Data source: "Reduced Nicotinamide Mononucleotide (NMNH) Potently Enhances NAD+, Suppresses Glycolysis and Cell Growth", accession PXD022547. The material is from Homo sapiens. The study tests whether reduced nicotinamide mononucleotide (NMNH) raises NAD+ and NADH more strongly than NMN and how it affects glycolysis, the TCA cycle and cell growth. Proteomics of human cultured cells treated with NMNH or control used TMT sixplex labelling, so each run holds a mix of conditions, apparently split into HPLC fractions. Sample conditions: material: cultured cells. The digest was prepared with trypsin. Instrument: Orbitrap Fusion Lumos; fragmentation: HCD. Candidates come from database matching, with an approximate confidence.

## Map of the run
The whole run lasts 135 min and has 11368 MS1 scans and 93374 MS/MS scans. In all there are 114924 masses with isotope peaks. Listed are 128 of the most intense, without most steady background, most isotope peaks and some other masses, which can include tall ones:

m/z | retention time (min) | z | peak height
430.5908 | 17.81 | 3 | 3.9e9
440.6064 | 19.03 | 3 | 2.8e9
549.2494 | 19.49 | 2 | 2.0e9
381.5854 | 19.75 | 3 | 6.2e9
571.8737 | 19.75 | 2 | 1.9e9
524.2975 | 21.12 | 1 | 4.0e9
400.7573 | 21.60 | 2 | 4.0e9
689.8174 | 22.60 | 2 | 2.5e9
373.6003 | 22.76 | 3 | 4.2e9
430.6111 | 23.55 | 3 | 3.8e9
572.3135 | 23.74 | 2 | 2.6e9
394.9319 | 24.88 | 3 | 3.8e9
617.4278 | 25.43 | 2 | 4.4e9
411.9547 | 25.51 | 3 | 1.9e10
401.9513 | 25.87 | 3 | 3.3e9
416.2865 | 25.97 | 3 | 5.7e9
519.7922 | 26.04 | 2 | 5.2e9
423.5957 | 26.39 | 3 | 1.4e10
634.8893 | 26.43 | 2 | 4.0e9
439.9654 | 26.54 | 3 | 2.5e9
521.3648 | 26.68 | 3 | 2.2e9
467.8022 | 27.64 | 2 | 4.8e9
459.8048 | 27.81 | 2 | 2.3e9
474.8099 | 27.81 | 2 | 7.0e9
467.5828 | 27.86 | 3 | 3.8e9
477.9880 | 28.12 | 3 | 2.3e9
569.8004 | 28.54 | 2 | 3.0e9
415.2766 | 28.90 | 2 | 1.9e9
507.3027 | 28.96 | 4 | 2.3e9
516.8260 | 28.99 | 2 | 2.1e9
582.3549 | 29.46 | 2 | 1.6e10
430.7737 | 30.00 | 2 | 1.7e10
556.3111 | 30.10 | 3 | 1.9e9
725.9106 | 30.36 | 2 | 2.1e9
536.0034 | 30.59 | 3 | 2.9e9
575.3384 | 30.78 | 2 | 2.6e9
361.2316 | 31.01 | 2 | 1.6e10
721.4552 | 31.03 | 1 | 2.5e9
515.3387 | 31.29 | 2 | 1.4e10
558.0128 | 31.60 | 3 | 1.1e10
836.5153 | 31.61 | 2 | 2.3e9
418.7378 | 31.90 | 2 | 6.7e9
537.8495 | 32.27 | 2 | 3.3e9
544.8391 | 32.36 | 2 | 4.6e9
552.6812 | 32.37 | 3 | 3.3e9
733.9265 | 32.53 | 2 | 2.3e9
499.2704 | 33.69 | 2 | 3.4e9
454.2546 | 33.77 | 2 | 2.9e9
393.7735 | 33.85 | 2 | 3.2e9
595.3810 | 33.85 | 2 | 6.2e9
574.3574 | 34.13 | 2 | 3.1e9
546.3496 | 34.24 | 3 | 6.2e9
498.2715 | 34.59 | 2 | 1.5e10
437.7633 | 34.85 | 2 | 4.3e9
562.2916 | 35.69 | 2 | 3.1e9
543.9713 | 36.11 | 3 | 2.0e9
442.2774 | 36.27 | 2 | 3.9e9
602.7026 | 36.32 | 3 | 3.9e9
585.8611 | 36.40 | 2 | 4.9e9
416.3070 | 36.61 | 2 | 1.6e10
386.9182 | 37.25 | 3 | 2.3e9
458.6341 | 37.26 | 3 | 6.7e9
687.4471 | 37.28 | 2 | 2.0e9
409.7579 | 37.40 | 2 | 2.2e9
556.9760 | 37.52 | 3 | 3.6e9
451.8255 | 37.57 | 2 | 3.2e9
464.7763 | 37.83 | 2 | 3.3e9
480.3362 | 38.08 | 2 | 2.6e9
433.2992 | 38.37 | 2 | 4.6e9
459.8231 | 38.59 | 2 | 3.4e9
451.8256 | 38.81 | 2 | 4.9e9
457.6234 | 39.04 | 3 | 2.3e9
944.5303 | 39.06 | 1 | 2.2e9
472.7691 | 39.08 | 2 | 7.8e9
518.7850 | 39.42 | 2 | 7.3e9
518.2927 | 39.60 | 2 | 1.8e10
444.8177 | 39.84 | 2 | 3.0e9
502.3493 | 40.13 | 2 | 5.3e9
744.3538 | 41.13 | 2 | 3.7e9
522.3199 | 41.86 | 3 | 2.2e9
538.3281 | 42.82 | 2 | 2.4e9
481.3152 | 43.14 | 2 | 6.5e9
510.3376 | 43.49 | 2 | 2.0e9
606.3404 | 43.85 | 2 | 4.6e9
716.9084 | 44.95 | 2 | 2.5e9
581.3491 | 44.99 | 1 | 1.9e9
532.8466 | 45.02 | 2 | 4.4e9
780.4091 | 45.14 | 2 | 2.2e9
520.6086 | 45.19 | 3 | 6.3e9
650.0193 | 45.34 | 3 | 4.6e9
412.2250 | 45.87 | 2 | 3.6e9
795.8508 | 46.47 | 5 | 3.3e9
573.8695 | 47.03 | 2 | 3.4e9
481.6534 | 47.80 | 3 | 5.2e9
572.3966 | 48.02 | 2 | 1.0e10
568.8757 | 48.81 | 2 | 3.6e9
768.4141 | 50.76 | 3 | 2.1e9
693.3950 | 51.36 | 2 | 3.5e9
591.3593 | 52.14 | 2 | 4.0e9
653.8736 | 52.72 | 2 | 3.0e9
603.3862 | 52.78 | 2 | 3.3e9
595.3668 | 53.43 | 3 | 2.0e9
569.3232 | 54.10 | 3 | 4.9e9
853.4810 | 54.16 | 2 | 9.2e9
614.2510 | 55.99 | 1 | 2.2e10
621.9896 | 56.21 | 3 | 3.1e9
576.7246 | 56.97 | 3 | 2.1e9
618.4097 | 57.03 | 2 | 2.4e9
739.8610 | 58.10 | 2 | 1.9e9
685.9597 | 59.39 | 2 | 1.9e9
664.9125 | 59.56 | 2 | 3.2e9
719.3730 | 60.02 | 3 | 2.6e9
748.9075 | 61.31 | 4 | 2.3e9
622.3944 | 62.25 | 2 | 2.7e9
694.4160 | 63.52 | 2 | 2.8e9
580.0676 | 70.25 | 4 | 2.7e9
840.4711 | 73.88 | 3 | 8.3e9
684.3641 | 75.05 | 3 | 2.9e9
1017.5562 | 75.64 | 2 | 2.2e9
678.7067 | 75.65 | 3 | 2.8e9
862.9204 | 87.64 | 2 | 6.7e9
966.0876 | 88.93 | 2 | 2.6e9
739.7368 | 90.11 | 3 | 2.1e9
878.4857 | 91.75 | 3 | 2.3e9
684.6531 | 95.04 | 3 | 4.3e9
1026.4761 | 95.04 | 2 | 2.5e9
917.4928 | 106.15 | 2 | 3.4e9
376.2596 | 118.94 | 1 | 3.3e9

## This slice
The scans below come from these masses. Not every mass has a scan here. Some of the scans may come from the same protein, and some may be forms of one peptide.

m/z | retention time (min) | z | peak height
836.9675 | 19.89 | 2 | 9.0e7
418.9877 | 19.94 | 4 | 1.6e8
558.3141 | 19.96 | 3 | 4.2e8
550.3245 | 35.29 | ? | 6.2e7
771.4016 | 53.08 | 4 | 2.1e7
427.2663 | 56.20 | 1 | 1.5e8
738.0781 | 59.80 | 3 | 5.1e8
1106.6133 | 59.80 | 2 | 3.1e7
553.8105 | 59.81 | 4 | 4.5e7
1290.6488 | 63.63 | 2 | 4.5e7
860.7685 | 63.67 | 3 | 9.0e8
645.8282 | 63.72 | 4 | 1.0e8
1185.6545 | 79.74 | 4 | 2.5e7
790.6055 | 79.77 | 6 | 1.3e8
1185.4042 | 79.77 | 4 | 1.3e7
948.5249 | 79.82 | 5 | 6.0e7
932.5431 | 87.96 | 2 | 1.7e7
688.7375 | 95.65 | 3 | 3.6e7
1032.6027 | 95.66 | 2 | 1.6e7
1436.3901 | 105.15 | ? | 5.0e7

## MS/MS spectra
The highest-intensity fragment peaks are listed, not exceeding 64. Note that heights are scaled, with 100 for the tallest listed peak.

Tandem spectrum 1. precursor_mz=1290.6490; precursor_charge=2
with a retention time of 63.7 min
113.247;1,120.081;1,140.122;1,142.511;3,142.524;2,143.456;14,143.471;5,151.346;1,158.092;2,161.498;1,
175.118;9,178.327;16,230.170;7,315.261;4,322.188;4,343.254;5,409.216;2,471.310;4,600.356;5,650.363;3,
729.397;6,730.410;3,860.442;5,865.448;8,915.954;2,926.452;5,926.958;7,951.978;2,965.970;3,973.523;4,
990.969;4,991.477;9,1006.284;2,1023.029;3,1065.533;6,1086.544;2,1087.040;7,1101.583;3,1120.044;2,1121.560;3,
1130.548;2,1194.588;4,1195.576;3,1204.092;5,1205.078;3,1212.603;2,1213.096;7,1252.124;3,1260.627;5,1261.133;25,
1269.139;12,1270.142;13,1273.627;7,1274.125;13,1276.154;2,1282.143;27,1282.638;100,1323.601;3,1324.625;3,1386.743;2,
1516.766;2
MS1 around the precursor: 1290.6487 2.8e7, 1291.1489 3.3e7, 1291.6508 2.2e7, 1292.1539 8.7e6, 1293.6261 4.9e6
Fragment ions: [(175.118, "y1"), (322.188, "y2"), (409.216, "y3"), (650.363, "y5"), (865.448, "y7"), (1065.533, "y9"), (1194.588, "y10"), (1323.601, "y11"), (926.452, "y15²⁺"), (990.969, "y16²⁺"), (343.254, "b1"), (471.310, "b2"), (600.356, "b3"), (729.397, "b4"), (860.442, "b5"), (973.523, "b6"), (1101.583, "b7"), (1386.743, "b9"), (965.970, "b14²⁺"), (1086.544, "b16²⁺"), (158.092, "y1-NH3"), (1121.560, "b17-NH3²⁺"), (315.261, "a1"), (1282.143, "precursor-NH3²⁺"), (120.081, "imm(F)"), (230.170, "cleaved tag"), (926.958, "y15²⁺ M+1")]
Rank 1: [TMT6plex]-LQEEMLQREEAENTLQSFR
Confidence in the match: very strong
Alternatives: none
Protein: Vimentin (VIM, P08670)

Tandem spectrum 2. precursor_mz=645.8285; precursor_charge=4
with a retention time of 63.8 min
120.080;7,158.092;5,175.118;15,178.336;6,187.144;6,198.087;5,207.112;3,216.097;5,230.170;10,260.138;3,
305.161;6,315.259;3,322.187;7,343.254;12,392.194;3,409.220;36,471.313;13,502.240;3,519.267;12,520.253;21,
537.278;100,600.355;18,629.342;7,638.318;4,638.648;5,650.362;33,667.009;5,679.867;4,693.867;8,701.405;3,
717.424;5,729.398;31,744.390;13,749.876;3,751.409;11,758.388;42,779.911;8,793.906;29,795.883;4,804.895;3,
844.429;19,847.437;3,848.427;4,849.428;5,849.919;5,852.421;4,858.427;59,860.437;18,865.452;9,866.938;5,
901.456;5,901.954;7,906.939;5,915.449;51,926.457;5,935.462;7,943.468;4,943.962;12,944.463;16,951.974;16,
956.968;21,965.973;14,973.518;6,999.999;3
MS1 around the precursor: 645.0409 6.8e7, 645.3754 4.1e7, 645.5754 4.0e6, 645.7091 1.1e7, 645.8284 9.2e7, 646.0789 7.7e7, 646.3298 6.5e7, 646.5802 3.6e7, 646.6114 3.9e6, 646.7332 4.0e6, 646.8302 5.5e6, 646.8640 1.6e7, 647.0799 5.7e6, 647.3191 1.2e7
The same neutral mass as scan 1, at another charge and at about the same time. Recurring here: that scan's b6, b14²⁺, y1, y2, y3, y5, y7 and y15²⁺.
Fragment ions: [(175.118, "y1"), (322.187, "y2"), (409.220, "y3"), (537.278, "y4"), (650.362, "y5"), (751.409, "y6"), (865.452, "y7"), (926.457, "y15²⁺"), (343.254, "b1"), (471.313, "b2"), (600.355, "b3"), (729.398, "b4"), (860.437, "b5"), (973.518, "b6"), (629.342, "b8²⁺"), (693.867, "b9²⁺"), (758.388, "b10²⁺"), (793.906, "b11²⁺"), (858.427, "b12²⁺"), (915.449, "b13²⁺"), (965.973, "b14²⁺"), (158.092, "y1-NH3"), (305.161, "y2-NH3"), (392.194, "y3-NH3"), (519.267, "y4-H2O"), (520.253, "y4-NH3"), (260.138, "y4-H2O²⁺"), (847.437, "y7-H2O"), (848.427, "y7-NH3"), (795.883, "y13-NH3²⁺"), (852.421, "y14-NH3²⁺"), (749.876, "b10-NH3²⁺"), (849.428, "b12-H2O²⁺"), (849.919, "b12-NH3²⁺"), (906.939, "b13-NH3²⁺"), (956.968, "b14-H2O²⁺"), (315.259, "a1"), (701.405, "a4"), (198.087, "int NT-H2O"), (216.097, "int NT"), (120.080, "imm(F)"), (230.170, "cleaved tag")]
Rank 1: [TMT6plex]-LQEEMLQREEAENTLQSFR
Confidence in the match: very strong
Alternatives: none
Protein: Vimentin (VIM, P08670)

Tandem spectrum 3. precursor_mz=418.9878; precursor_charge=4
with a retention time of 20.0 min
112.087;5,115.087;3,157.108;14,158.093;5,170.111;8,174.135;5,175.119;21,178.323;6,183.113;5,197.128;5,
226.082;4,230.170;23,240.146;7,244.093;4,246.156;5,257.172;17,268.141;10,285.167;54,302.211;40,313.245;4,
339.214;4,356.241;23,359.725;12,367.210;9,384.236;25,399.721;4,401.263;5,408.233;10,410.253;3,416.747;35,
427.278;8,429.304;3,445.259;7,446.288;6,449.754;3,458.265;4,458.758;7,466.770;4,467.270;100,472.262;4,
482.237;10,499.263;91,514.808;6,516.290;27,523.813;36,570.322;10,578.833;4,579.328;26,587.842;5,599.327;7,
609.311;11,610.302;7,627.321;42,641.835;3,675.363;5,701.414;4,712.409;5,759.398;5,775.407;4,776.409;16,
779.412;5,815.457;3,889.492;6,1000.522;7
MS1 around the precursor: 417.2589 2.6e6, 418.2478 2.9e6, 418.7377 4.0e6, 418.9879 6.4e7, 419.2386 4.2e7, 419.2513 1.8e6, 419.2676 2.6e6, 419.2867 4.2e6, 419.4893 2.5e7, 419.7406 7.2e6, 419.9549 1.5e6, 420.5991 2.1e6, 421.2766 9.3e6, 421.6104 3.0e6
Fragment ions: [(175.119, "y1"), (246.156, "y2"), (302.211, "y3²⁺"), (359.725, "y4²⁺"), (416.747, "y5²⁺"), (467.270, "y6²⁺"), (523.813, "y7²⁺"), (587.842, "y8²⁺"), (285.167, "b2"), (384.236, "b3"), (499.263, "b4"), (627.321, "b5"), (157.108, "y1-H2O"), (158.093, "y1-NH3"), (701.414, "y4-NH3"), (815.457, "y5-NH3"), (408.233, "y5-NH3²⁺"), (458.265, "y6-H2O²⁺"), (458.758, "y6-NH3²⁺"), (514.808, "y7-H2O²⁺"), (578.833, "y8-H2O²⁺"), (579.328, "y8-NH3²⁺"), (268.141, "b2-NH3"), (367.210, "b3-NH3"), (482.237, "b4-NH3"), (609.311, "b5-H2O"), (610.302, "b5-NH3"), (257.172, "a2"), (356.241, "a3"), (599.327, "a5"), (244.093, "int DQ"), (429.304, "int K[TMT6plex]A"), (112.087, "imm(R-NH3)"), (230.170, "cleaved tag")]
Rank 1: RQVDQLTNDK[TMT6plex]AR
Confidence in the match: very strong
Alternatives: none
Protein: Vimentin (VIM, P08670)

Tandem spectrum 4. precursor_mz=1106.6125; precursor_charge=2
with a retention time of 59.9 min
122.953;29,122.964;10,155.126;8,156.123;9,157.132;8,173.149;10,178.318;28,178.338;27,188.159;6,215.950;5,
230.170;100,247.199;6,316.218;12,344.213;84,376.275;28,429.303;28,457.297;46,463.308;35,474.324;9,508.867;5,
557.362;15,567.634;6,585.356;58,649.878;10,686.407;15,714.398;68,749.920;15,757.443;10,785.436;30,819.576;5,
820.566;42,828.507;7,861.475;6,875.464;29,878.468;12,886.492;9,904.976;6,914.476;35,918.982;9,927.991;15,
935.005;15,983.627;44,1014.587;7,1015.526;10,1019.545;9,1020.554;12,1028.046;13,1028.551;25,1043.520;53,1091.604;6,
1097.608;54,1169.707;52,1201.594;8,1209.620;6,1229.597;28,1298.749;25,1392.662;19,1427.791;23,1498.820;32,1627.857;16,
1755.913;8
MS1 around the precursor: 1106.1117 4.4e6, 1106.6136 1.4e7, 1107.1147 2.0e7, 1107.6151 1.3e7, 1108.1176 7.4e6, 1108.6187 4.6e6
Fragment ions: [(376.275, "y1"), (463.308, "y2"), (820.566, "y3"), (983.627, "y4"), (1169.707, "y5"), (1298.749, "y6"), (649.878, "y6²⁺"), (1427.791, "y7"), (1498.820, "y8"), (749.920, "y8²⁺"), (1627.857, "y9"), (878.468, "y10²⁺"), (935.005, "y11²⁺"), (344.213, "b1"), (457.297, "b2"), (585.356, "b3"), (714.398, "b4"), (785.436, "b5"), (914.476, "b6"), (1043.520, "b7"), (1229.597, "b8"), (1392.662, "b9"), (875.464, "b10²⁺"), (918.982, "b11²⁺"), (316.218, "a1"), (429.303, "a2"), (557.362, "a3"), (686.407, "a4"), (757.443, "a5"), (1015.526, "a7"), (1097.608, "precursor-H2O²⁺"), (230.170, "cleaved tag")]
Rank 1: [TMT6plex]-NLQEAEEWYK[TMT6plex]SK[TMT6plex]
Confidence in the match: very strong
Alternatives: none
Protein: Vimentin (VIM, P08670) (or a close relative)

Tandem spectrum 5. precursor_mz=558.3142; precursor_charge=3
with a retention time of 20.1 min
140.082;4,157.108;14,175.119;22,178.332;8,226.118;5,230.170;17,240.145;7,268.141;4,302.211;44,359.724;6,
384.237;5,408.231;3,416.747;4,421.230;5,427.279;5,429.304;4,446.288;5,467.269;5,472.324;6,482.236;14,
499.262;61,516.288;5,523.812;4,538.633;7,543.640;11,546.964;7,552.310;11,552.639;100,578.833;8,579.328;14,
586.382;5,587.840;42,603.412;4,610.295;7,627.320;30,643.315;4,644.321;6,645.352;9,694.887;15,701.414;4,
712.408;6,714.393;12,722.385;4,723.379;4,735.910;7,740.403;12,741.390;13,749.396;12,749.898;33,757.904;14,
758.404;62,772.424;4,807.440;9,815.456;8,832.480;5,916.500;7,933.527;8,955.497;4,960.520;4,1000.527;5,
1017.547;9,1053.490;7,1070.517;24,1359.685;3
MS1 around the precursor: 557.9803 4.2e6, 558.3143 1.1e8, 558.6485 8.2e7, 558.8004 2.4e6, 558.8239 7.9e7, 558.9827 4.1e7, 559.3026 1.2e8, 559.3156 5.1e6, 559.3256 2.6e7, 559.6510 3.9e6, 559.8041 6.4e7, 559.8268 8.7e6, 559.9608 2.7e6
The same neutral mass as scan 3, in a different charge state and at about the same time. Recurring here: that scan's b5, y1, y3²⁺, y4²⁺, y5²⁺, y6²⁺, y7²⁺ and y8²⁺.
Fragment ions: [(175.119, "y1"), (603.412, "y3"), (302.211, "y3²⁺"), (359.724, "y4²⁺"), (832.480, "y5"), (416.747, "y5²⁺"), (933.527, "y6"), (467.269, "y6²⁺"), (523.812, "y7²⁺"), (587.840, "y8²⁺"), (645.352, "y9²⁺"), (694.887, "y10²⁺"), (384.237, "b3"), (499.262, "b4"), (627.320, "b5"), (740.403, "b6"), (421.230, "b7²⁺"), (955.497, "b8"), (1070.517, "b9"), (714.393, "b10²⁺"), (157.108, "y1-H2O"), (586.382, "y3-NH3"), (701.414, "y4-NH3"), (815.456, "y5-NH3"), (408.231, "y5-NH3²⁺"), (916.500, "y6-NH3"), (578.833, "y8-H2O²⁺"), (579.328, "y8-NH3²⁺"), (268.141, "b2-NH3"), (482.236, "b4-NH3"), (610.295, "b5-NH3"), (723.379, "b6-NH3"), (1053.490, "b9-NH3"), (712.408, "a6"), (552.310, "precursor-H2O³⁺"), (552.639, "precursor-NH3³⁺"), (429.304, "int K[TMT6plex]A"), (230.170, "cleaved tag")]
Rank 1: RQVDQLTNDK[TMT6plex]AR
Confidence in the match: very strong
Alternatives: none
Protein: Vimentin (VIM, P08670)

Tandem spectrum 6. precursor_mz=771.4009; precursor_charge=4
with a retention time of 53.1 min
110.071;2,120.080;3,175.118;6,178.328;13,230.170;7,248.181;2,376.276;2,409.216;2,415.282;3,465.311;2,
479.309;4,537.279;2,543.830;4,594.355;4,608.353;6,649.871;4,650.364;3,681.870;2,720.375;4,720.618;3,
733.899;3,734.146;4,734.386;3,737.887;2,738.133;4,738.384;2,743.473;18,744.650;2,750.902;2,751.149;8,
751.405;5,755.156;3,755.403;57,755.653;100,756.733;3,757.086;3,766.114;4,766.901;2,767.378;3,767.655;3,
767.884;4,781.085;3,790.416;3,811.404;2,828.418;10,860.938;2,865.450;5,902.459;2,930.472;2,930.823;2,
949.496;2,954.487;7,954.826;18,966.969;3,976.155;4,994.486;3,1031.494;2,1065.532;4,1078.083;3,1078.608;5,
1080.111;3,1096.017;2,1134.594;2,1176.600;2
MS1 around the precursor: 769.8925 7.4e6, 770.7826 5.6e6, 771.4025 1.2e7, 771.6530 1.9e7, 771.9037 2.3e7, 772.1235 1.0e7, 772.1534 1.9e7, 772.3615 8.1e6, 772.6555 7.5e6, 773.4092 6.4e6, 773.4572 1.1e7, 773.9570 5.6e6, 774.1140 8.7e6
Compared with scan 2, the neutral mass is about 502.29 Da heavier. Recurring here: scan 2's y1, y3, y4, y5, y6 and y7.
Fragment ions: [(175.118, "y1"), (409.216, "y3"), (537.279, "y4"), (650.364, "y5"), (751.405, "y6"), (865.450, "y7"), (994.486, "y8"), (1065.532, "y9"), (860.938, "y14²⁺"), (415.282, "b3²⁺"), (479.309, "b4²⁺"), (543.830, "b5²⁺"), (608.353, "b6²⁺"), (681.870, "b7²⁺"), (734.386, "y6-NH3"), (755.403, "precursor-CH4SO⁴⁺"), (766.901, "precursor-H2O⁴⁺"), (120.080, "imm(F)"), (230.170, "cleaved tag"), (755.653, "precursor-CH4SO⁴⁺ M+1")]
Rank 1: [TMT6plex]-EK[TMT6plex]LQEEM[Oxidation]LQREEAENTLQSFR
Confidence in the match: strong
Alternatives: none
Protein: Vimentin (VIM, P08670)

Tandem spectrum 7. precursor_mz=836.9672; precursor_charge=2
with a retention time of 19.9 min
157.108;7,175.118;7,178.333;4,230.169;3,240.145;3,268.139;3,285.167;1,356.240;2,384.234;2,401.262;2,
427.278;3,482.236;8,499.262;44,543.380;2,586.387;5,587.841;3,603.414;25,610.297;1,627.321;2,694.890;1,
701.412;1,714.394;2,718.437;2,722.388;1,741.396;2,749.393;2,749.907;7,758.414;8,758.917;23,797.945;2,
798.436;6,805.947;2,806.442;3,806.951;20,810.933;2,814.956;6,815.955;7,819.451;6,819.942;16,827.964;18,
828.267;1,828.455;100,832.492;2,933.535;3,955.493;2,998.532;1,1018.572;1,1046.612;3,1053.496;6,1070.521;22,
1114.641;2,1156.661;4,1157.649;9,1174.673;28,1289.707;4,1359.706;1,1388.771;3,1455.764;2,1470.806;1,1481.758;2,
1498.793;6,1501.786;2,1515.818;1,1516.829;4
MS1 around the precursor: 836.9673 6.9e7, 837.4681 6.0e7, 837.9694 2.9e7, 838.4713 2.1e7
The same neutral mass as scan 5, at another charge and at about the same time. The peaks in common include scan 5's b9, b10²⁺, y1, y3, y5, y6, y8²⁺ and y10²⁺.
Fragment ions: [(175.118, "y1"), (603.414, "y3"), (718.437, "y4"), (832.492, "y5"), (933.535, "y6"), (1046.612, "y7"), (1174.673, "y8"), (587.841, "y8²⁺"), (1289.707, "y9"), (1388.771, "y10"), (694.890, "y10²⁺"), (1516.829, "y11"), (758.917, "y11²⁺"), (285.167, "b2"), (384.234, "b3"), (499.262, "b4"), (627.321, "b5"), (955.493, "b8"), (1070.521, "b9"), (714.394, "b10²⁺"), (749.907, "b11²⁺"), (157.108, "y1-H2O"), (586.387, "y3-NH3"), (701.412, "y4-NH3"), (1156.661, "y8-H2O"), (1157.649, "y8-NH3"), (268.139, "b2-NH3"), (482.236, "b4-NH3"), (610.297, "b5-NH3"), (722.388, "b6-H2O"), (1053.496, "b9-NH3"), (741.396, "b11-NH3²⁺"), (356.240, "a3"), (827.964, "precursor-H2O²⁺"), (828.455, "precursor-NH3²⁺"), (230.169, "cleaved tag")]
Rank 1: RQVDQLTNDK[TMT6plex]AR
Confidence in the match: very strong
Alternatives: none
Protein: Vimentin (VIM, P08670)

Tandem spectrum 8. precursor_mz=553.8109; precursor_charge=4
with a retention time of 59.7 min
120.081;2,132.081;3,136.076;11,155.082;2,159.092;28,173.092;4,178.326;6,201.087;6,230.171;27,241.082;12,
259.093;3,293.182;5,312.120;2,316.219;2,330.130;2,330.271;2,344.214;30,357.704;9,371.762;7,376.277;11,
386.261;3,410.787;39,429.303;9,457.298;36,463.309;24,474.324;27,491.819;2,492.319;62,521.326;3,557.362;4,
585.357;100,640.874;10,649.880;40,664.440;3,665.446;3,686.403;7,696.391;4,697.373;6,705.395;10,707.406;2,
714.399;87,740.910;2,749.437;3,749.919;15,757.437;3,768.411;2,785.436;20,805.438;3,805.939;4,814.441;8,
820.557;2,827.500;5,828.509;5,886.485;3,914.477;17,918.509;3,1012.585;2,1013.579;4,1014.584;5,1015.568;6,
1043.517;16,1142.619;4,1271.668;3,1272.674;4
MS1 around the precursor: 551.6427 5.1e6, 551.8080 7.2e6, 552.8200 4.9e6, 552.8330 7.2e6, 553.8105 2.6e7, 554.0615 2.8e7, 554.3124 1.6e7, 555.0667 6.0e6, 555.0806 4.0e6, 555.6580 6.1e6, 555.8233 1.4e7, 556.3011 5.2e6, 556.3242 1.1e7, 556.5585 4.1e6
Same neutral mass as scan 4, in a different charge state and at about the same time. Shared peaks include that scan's b4, b5, b6, b7, y1, y2, y6²⁺ and y8²⁺.
Fragment ions: [(376.277, "y1"), (463.309, "y2"), (410.787, "y3²⁺"), (492.319, "y4²⁺"), (649.880, "y6²⁺"), (749.919, "y8²⁺"), (814.441, "y9²⁺"), (344.214, "b1"), (457.298, "b2"), (585.357, "b3"), (714.399, "b4"), (785.436, "b5"), (914.477, "b6"), (1043.517, "b7"), (640.874, "y6-H2O²⁺"), (705.395, "y7-H2O²⁺"), (740.910, "y8-H2O²⁺"), (805.438, "y9-H2O²⁺"), (696.391, "b4-H2O"), (697.373, "b4-NH3"), (768.411, "b5-NH3"), (316.219, "a1"), (429.303, "a2"), (557.362, "a3"), (686.403, "a4"), (757.437, "a5"), (886.485, "a6"), (173.092, "int EA-CO"), (201.087, "int EA"), (241.082, "int EE-H2O"), (259.093, "int EE"), (312.120, "int EAE-H2O"), (330.130, "int EAE"), (521.326, "int YK[TMT6plex]"), (707.406, "int WYK[TMT6plex]"), (136.076, "imm(Y)"), (159.092, "imm(W)"), (230.171, "cleaved tag"), (805.939, "y9-H2O²⁺ M+1")]
Rank 1: [TMT6plex]-NLQEAEEWYK[TMT6plex]SK[TMT6plex]
Confidence in the match: very strong
Alternatives: none
Protein: Vimentin (VIM, P08670) (or a close relative)

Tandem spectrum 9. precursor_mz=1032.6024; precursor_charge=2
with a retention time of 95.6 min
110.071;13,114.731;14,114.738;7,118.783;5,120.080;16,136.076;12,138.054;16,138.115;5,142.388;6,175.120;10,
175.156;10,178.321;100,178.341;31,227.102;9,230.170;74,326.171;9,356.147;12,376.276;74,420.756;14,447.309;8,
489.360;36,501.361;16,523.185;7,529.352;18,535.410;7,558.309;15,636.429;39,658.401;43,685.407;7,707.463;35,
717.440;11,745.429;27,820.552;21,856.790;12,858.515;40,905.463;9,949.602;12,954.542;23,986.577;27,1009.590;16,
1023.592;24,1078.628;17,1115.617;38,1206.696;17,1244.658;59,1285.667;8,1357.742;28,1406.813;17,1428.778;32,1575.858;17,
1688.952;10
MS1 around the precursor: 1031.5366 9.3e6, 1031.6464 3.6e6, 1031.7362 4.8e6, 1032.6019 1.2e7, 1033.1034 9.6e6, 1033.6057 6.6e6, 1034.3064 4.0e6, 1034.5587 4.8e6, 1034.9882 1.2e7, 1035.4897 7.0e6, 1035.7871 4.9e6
Fragment ions: [(376.276, "y1"), (489.360, "y2"), (636.429, "y3"), (707.463, "y4"), (820.552, "y5"), (949.602, "y6"), (1078.628, "y7"), (1206.696, "y8"), (1406.813, "y10"), (529.352, "b2"), (658.401, "b3"), (745.429, "b4"), (858.515, "b5"), (986.577, "b6"), (1115.617, "b7"), (558.309, "b7²⁺"), (1244.658, "b8"), (1357.742, "b9"), (1428.778, "b10"), (1575.858, "b11"), (1688.952, "b12"), (501.361, "a2"), (717.440, "a4"), (1023.592, "precursor-H2O²⁺"), (120.080, "imm(F)"), (230.170, "cleaved tag")]
Rank 1: [TMT6plex]-K[Lactyl]VESLQEEIAFLK[TMT6plex]
Confidence in the match: moderate
Alternatives: none
Protein: Vimentin (VIM, P08670), if the peptide is right

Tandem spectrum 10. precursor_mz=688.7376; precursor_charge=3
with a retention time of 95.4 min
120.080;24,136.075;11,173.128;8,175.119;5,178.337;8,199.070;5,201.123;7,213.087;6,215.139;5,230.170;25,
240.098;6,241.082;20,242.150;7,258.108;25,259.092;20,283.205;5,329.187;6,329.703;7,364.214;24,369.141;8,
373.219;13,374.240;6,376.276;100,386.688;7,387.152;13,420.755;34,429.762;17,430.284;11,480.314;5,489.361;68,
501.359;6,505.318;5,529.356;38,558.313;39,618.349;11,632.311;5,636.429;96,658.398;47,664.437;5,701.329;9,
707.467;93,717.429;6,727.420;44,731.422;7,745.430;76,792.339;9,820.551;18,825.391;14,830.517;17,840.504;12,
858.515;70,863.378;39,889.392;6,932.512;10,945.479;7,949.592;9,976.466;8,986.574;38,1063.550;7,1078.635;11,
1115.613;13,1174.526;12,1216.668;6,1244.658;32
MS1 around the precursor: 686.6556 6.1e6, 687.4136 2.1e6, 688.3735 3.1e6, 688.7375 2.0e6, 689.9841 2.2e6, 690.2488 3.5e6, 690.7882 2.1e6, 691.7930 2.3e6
Fragment ions: [(376.276, "y1"), (489.361, "y2"), (636.429, "y3"), (707.467, "y4"), (820.551, "y5"), (949.592, "y6"), (1078.635, "y7"), (430.284, "b1"), (529.356, "b2"), (658.398, "b3"), (329.703, "b3²⁺"), (745.430, "b4"), (373.219, "b4²⁺"), (858.515, "b5"), (429.762, "b5²⁺"), (986.574, "b6"), (1115.613, "b7"), (558.313, "b7²⁺"), (1244.658, "b8"), (727.420, "b4-H2O"), (364.214, "b4-H2O²⁺"), (840.504, "b5-H2O"), (420.755, "b5-H2O²⁺"), (501.359, "a2"), (830.517, "a5"), (1216.668, "a8"), (173.128, "int SL-CO"), (201.123, "int SL"), (240.098, "int QE-H2O"), (241.082, "int EE-H2O"), (242.150, "int LQ"), (258.108, "int QE"), (259.092, "int EE"), (369.141, "int QEE-H2O"), (387.152, "int QEE"), (120.080, "imm(F)"), (230.170, "cleaved tag")]
Rank 1: [TMT6plex]-K[Lactyl]VESLQEEIAFLK[TMT6plex]
Confidence in the match: moderate
Alternatives: none
Protein: Vimentin (VIM, P08670), if the peptide is right

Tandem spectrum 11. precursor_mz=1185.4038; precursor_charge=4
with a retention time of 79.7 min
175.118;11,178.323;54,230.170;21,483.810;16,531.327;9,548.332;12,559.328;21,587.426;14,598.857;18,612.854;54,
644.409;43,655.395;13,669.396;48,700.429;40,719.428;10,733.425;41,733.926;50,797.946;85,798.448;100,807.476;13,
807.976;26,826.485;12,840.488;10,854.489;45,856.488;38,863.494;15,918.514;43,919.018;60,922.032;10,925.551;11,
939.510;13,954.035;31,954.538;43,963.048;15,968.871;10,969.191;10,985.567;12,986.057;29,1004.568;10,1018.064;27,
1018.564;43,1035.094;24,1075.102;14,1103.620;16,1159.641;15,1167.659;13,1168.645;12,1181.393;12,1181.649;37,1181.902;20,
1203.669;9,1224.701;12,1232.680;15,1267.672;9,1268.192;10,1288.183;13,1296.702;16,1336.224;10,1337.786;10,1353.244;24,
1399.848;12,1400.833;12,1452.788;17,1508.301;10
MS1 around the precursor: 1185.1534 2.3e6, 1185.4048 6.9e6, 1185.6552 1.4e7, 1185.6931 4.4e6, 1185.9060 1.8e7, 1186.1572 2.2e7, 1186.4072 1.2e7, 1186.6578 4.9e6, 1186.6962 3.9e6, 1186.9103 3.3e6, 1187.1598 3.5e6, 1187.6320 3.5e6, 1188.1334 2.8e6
Fragment ions: [(175.118, "y1"), (531.327, "y5"), (644.409, "y6"), (856.488, "y8"), (1399.848, "y11"), (700.429, "y11²⁺"), (807.476, "y13²⁺"), (985.567, "y16²⁺"), (1035.094, "y17²⁺"), (1103.620, "y18²⁺"), (1167.659, "y19²⁺"), (587.426, "b1"), (483.810, "b4²⁺"), (548.332, "b5²⁺"), (1224.701, "b6"), (612.854, "b6²⁺"), (1337.786, "b7"), (669.396, "b7²⁺"), (733.425, "b8²⁺"), (797.946, "b9²⁺"), (854.489, "b10²⁺"), (918.514, "b11²⁺"), (954.035, "b12²⁺"), (1018.064, "b13²⁺"), (230.170, "cleaved tag"), (733.926, "b8²⁺ M+1"), (798.448, "b9²⁺ M+1"), (919.018, "b11²⁺ M+1"), (954.538, "b12²⁺ M+1"), (1018.564, "b13²⁺ M+1")]
Rank 1: [TMT6plex]-K[TMT6plex]LHEEEIQELQAQIQEQHVQIDVDVSK[TMT6plex]PDLTAALR
Confidence in the match: very strong
Alternatives: none
Protein: Vimentin (VIM, P08670)

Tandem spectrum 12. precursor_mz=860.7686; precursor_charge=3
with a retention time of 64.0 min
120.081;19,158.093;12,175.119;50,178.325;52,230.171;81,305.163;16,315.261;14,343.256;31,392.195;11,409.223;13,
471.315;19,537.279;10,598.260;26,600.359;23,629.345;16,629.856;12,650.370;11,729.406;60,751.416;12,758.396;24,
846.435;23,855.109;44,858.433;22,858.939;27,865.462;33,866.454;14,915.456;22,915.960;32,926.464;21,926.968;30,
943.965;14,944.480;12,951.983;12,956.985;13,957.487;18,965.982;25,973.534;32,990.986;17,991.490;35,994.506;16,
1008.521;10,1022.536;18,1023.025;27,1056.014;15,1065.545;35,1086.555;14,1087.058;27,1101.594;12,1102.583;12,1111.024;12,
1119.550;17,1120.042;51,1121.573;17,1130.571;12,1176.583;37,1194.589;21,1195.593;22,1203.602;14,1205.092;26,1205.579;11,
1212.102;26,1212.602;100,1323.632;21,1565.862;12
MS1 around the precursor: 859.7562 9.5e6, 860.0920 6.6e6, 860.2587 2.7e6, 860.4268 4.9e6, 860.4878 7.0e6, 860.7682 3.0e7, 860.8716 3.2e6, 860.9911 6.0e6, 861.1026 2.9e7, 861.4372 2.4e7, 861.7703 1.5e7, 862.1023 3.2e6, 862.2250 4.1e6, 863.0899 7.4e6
Same neutral mass as scan 1, at another charge and at about the same time. The peaks in common include that scan's y1, y3, y5, y7, y9, y10, y15²⁺ and y16²⁺.
Fragment ions: [(175.119, "y1"), (409.223, "y3"), (537.279, "y4"), (650.370, "y5"), (751.416, "y6"), (865.462, "y7"), (994.506, "y8"), (1065.545, "y9"), (1194.589, "y10"), (1323.632, "y11"), (926.464, "y15²⁺"), (990.986, "y16²⁺"), (343.256, "b1"), (471.315, "b2"), (600.359, "b3"), (729.406, "b4"), (973.534, "b6"), (1101.594, "b7"), (629.345, "b8²⁺"), (758.396, "b10²⁺"), (858.433, "b12²⁺"), (915.456, "b13²⁺"), (965.982, "b14²⁺"), (1022.536, "b15²⁺"), (1086.555, "b16²⁺"), (1203.602, "b18²⁺"), (158.093, "y1-NH3"), (305.163, "y2-NH3"), (392.195, "y3-NH3"), (1176.583, "y10-H2O"), (1111.024, "y18-NH3²⁺"), (956.985, "b14-H2O²⁺"), (315.261, "a1"), (855.109, "precursor-NH3³⁺"), (120.081, "imm(F)"), (230.171, "cleaved tag"), (858.939, "b12²⁺ M+1"), (915.960, "b13²⁺ M+1"), (926.968, "y15²⁺ M+1"), (957.487, "b14-H2O²⁺ M+1"), (991.490, "y16²⁺ M+1"), (1087.058, "b16²⁺ M+1"), (1195.593, "y10 M+1")]
Rank 1: [TMT6plex]-LQEEMLQREEAENTLQSFR
Confidence in the match: very strong
Alternatives: none
Protein: Vimentin (VIM, P08670)

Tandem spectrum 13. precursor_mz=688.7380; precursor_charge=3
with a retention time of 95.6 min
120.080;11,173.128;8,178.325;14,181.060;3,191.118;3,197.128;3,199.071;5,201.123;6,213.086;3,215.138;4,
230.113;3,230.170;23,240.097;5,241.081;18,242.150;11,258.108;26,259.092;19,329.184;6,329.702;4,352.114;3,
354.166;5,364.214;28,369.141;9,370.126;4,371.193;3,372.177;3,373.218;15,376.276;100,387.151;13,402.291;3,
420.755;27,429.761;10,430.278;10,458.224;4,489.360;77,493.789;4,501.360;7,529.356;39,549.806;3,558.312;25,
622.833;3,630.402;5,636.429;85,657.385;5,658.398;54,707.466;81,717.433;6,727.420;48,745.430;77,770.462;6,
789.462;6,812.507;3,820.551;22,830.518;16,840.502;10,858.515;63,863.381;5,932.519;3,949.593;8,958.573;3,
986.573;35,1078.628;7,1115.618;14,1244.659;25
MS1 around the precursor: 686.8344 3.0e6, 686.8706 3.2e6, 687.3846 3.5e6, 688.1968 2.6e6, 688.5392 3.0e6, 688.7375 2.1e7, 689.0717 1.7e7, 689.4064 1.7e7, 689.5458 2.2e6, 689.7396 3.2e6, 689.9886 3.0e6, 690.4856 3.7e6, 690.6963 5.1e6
Fragment ions: [(376.276, "y1"), (489.360, "y2"), (636.429, "y3"), (707.466, "y4"), (820.551, "y5"), (949.593, "y6"), (1078.628, "y7"), (529.356, "b2"), (658.398, "b3"), (329.702, "b3²⁺"), (745.430, "b4"), (373.218, "b4²⁺"), (858.515, "b5"), (429.761, "b5²⁺"), (986.573, "b6"), (493.789, "b6²⁺"), (1115.618, "b7"), (558.312, "b7²⁺"), (1244.659, "b8"), (622.833, "b8²⁺"), (727.420, "b4-H2O"), (364.214, "b4-H2O²⁺"), (840.502, "b5-H2O"), (420.755, "b5-H2O²⁺"), (402.291, "a1"), (501.360, "a2"), (630.402, "a3"), (717.433, "a4"), (830.518, "a5"), (958.573, "a6"), (173.128, "int SL-CO"), (201.123, "int SL"), (230.113, "int QE-CO"), (240.097, "int QE-H2O"), (241.081, "int EE-H2O"), (242.150, "int LQ"), (258.108, "int QE"), (259.092, "int EE"), (329.184, "int SLQ"), (354.166, "int EEI-H2O"), (369.141, "int QEE-H2O"), (371.193, "int LQE"), (372.177, "int EEI"), (387.151, "int QEE"), (458.224, "int ESLQ"), (120.080, "imm(F)"), (230.170, "cleaved tag")]
Rank 1: [TMT6plex]-K[Lactyl]VESLQEEIAFLK[TMT6plex]
Confidence in the match: moderate
Alternatives: none
Protein: Vimentin (VIM, P08670), if the peptide is right

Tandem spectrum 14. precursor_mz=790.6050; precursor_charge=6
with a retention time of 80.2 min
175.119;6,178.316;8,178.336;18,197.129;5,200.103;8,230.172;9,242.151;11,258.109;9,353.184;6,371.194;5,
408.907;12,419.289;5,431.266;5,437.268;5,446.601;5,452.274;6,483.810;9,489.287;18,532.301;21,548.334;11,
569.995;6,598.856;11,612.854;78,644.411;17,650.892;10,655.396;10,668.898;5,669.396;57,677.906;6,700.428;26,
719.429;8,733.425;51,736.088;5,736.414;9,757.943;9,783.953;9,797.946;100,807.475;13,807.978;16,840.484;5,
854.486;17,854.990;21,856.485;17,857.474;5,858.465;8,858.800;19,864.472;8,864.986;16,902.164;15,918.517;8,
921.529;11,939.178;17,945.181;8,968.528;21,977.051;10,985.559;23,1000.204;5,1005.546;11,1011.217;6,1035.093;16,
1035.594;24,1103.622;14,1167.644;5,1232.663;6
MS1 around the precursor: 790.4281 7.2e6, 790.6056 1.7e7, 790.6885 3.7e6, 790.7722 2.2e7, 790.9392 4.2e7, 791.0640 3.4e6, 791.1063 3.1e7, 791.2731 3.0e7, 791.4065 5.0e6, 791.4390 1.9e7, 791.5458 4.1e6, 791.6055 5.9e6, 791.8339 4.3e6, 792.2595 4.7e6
The same neutral mass as scan 11, in a different charge state. The peaks in common include that scan's y6, y8, y11²⁺, y13²⁺, y16²⁺, y17²⁺, y18²⁺ and y19²⁺.
Fragment ions: [(175.119, "y1"), (644.411, "y6"), (856.485, "y8"), (650.892, "y10²⁺"), (700.428, "y11²⁺"), (757.943, "y12²⁺"), (807.475, "y13²⁺"), (864.986, "y14²⁺"), (921.529, "y15²⁺"), (985.559, "y16²⁺"), (1035.093, "y17²⁺"), (1103.622, "y18²⁺"), (736.088, "y18³⁺"), (1167.644, "y19²⁺"), (864.472, "y21³⁺"), (902.164, "y22³⁺"), (968.528, "y24³⁺"), (1011.217, "y25³⁺"), (419.289, "b3²⁺"), (483.810, "b4²⁺"), (548.334, "b5²⁺"), (612.854, "b6²⁺"), (408.907, "b6³⁺"), (669.396, "b7²⁺"), (446.601, "b7³⁺"), (733.425, "b8²⁺"), (489.287, "b8³⁺"), (797.946, "b9²⁺"), (532.301, "b9³⁺"), (854.486, "b10²⁺"), (569.995, "b10³⁺"), (918.517, "b11²⁺"), (598.856, "y9-NH3²⁺"), (977.051, "y16-NH3²⁺"), (200.103, "int QA"), (242.151, "int IQ"), (258.109, "int QE"), (353.184, "int EIQ-H2O"), (371.194, "int EIQ"), (230.172, "cleaved tag"), (807.978, "y13²⁺ M+1"), (854.990, "b10²⁺ M+1"), (1035.594, "y17²⁺ M+1")]
Rank 1: [TMT6plex]-K[TMT6plex]LHEEEIQELQAQIQEQHVQIDVDVSK[TMT6plex]PDLTAALR
Confidence in the match: very strong
Alternatives: none
Protein: Vimentin (VIM, P08670)

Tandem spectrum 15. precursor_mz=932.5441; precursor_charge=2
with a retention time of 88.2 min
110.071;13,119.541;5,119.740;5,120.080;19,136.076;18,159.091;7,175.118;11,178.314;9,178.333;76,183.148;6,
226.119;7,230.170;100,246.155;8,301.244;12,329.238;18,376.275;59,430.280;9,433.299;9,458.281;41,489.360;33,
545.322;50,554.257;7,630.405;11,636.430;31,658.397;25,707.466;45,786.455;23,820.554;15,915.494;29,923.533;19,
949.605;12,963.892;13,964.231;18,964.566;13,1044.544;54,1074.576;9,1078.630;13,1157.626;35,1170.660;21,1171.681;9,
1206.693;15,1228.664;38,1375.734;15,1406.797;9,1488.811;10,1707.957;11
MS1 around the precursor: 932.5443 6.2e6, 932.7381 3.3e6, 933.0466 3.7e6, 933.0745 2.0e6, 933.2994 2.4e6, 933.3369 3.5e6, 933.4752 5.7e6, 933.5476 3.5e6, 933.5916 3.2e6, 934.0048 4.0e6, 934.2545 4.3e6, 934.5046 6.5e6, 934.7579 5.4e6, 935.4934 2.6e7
Fragment ions: [(376.275, "y1"), (489.360, "y2"), (636.430, "y3"), (707.466, "y4"), (820.554, "y5"), (949.605, "y6"), (1078.630, "y7"), (1206.693, "y8"), (1406.797, "y10"), (329.238, "b1"), (458.281, "b2"), (658.397, "b4"), (786.455, "b5"), (915.494, "b6"), (1044.544, "b7"), (1157.626, "b8"), (1228.664, "b9"), (1375.734, "b10"), (1488.811, "b11"), (301.244, "a1"), (430.280, "a2"), (630.405, "a4"), (923.533, "precursor-H2O²⁺"), (120.080, "imm(F)"), (230.170, "cleaved tag")]
Rank 1: [TMT6plex]-VESLQEEIAFLK[TMT6plex]
Confidence in the match: very strong
Alternatives: none
Protein: Vimentin (VIM, P08670)

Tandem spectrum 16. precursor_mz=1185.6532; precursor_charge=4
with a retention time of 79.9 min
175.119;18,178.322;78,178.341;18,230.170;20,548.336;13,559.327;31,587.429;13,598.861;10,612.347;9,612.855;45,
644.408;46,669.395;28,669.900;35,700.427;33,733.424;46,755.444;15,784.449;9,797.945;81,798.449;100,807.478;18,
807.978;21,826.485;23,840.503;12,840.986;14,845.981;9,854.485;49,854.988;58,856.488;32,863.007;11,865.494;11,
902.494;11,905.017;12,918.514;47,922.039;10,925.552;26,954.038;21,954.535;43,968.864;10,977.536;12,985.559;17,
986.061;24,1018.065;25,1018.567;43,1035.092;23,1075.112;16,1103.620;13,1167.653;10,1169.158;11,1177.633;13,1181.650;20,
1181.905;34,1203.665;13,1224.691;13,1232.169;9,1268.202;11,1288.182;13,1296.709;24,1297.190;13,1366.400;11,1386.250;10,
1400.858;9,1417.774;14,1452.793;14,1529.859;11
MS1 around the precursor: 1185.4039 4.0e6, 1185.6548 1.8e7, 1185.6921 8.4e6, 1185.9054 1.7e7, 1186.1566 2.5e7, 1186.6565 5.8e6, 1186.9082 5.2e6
Fragment ions: [(175.119, "y1"), (644.408, "y6"), (856.488, "y8"), (700.427, "y11²⁺"), (807.478, "y13²⁺"), (985.559, "y16²⁺"), (1035.092, "y17²⁺"), (1103.620, "y18²⁺"), (1167.653, "y19²⁺"), (1232.169, "y20²⁺"), (587.429, "b1"), (548.336, "b5²⁺"), (1224.691, "b6"), (612.855, "b6²⁺"), (669.395, "b7²⁺"), (733.424, "b8²⁺"), (797.945, "b9²⁺"), (854.485, "b10²⁺"), (918.514, "b11²⁺"), (954.038, "b12²⁺"), (1018.065, "b13²⁺"), (598.861, "y9-NH3²⁺"), (845.981, "b10-NH3²⁺"), (230.170, "cleaved tag"), (669.900, "b7²⁺ M+1"), (798.449, "b9²⁺ M+1"), (807.978, "y13²⁺ M+1"), (854.988, "b10²⁺ M+1"), (954.535, "b12²⁺ M+1"), (986.061, "y16²⁺ M+1"), (1018.567, "b13²⁺ M+1")]
Rank 1: [TMT6plex]-K[TMT6plex]LHEEEIQELQAQIQEQHVQIDVDVSK[TMT6plex]PDLTAALR via the M+1 peak
Confidence in the match: moderate
Alternatives: [TMT6plex]-K[TMT6plex]LHEEEIQELQAQIQ[Deamidated]EQHVQIDVDVSK[TMT6plex]PDLTAALR, very weak; [TMT6plex]-K[TMT6plex]LHEEEIQELQAQ[Deamidated]IQEQHVQIDVDVSK[TMT6plex]PDLTAALR, very weak
Protein: Vimentin (VIM, P08670)

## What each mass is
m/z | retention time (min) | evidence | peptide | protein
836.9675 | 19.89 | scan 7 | RQVDQLTNDK[TMT6plex]AR | VIM
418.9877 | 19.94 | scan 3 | RQVDQLTNDK[TMT6plex]AR | VIM
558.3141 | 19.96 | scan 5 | RQVDQLTNDK[TMT6plex]AR | VIM
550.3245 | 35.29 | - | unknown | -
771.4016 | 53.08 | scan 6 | [TMT6plex]-EK[TMT6plex]LQEEM[Oxidation]LQREEAENTLQSFR | VIM
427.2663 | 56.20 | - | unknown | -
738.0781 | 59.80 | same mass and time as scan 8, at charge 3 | [TMT6plex]-NLQEAEEWYK[TMT6plex]SK[TMT6plex] | VIM (or a close relative)
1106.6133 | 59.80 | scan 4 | [TMT6plex]-NLQEAEEWYK[TMT6plex]SK[TMT6plex] | VIM (or a close relative)
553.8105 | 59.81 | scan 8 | [TMT6plex]-NLQEAEEWYK[TMT6plex]SK[TMT6plex] | VIM (or a close relative)
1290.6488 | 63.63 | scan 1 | [TMT6plex]-LQEEMLQREEAENTLQSFR | VIM
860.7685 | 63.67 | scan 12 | [TMT6plex]-LQEEMLQREEAENTLQSFR | VIM
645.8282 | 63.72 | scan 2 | [TMT6plex]-LQEEMLQREEAENTLQSFR | VIM
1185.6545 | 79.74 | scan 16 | [TMT6plex]-K[TMT6plex]LHEEEIQELQAQIQEQHVQIDVDVSK[TMT6plex]PDLTAALR via the M+1 peak (modification uncertain) | VIM
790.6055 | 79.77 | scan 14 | [TMT6plex]-K[TMT6plex]LHEEEIQELQAQIQEQHVQIDVDVSK[TMT6plex]PDLTAALR | VIM
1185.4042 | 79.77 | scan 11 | [TMT6plex]-K[TMT6plex]LHEEEIQELQAQIQEQHVQIDVDVSK[TMT6plex]PDLTAALR | VIM
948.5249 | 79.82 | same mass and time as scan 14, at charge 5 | [TMT6plex]-K[TMT6plex]LHEEEIQELQAQIQEQHVQIDVDVSK[TMT6plex]PDLTAALR | VIM
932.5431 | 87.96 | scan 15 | [TMT6plex]-VESLQEEIAFLK[TMT6plex] | VIM
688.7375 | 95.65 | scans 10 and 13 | [TMT6plex]-K[Lactyl]VESLQEEIAFLK[TMT6plex] (uncertain) | VIM, if the peptide is right
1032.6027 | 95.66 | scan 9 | [TMT6plex]-K[Lactyl]VESLQEEIAFLK[TMT6plex] (uncertain) | VIM, if the peptide is right
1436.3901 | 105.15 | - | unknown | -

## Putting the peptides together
- Scans 1, 2, 3, 4, 5, 6, 7, 8, 11, 12, 14, 15 and 16: 6 peptides of Vimentin (VIM, P08670). These scans cover residues 159-170, 187-207, 224-270 and 283-294 of its 466 residues. 1 of the peptides could also come from a close relative. Scans 9, 10 and 13 may belong here too.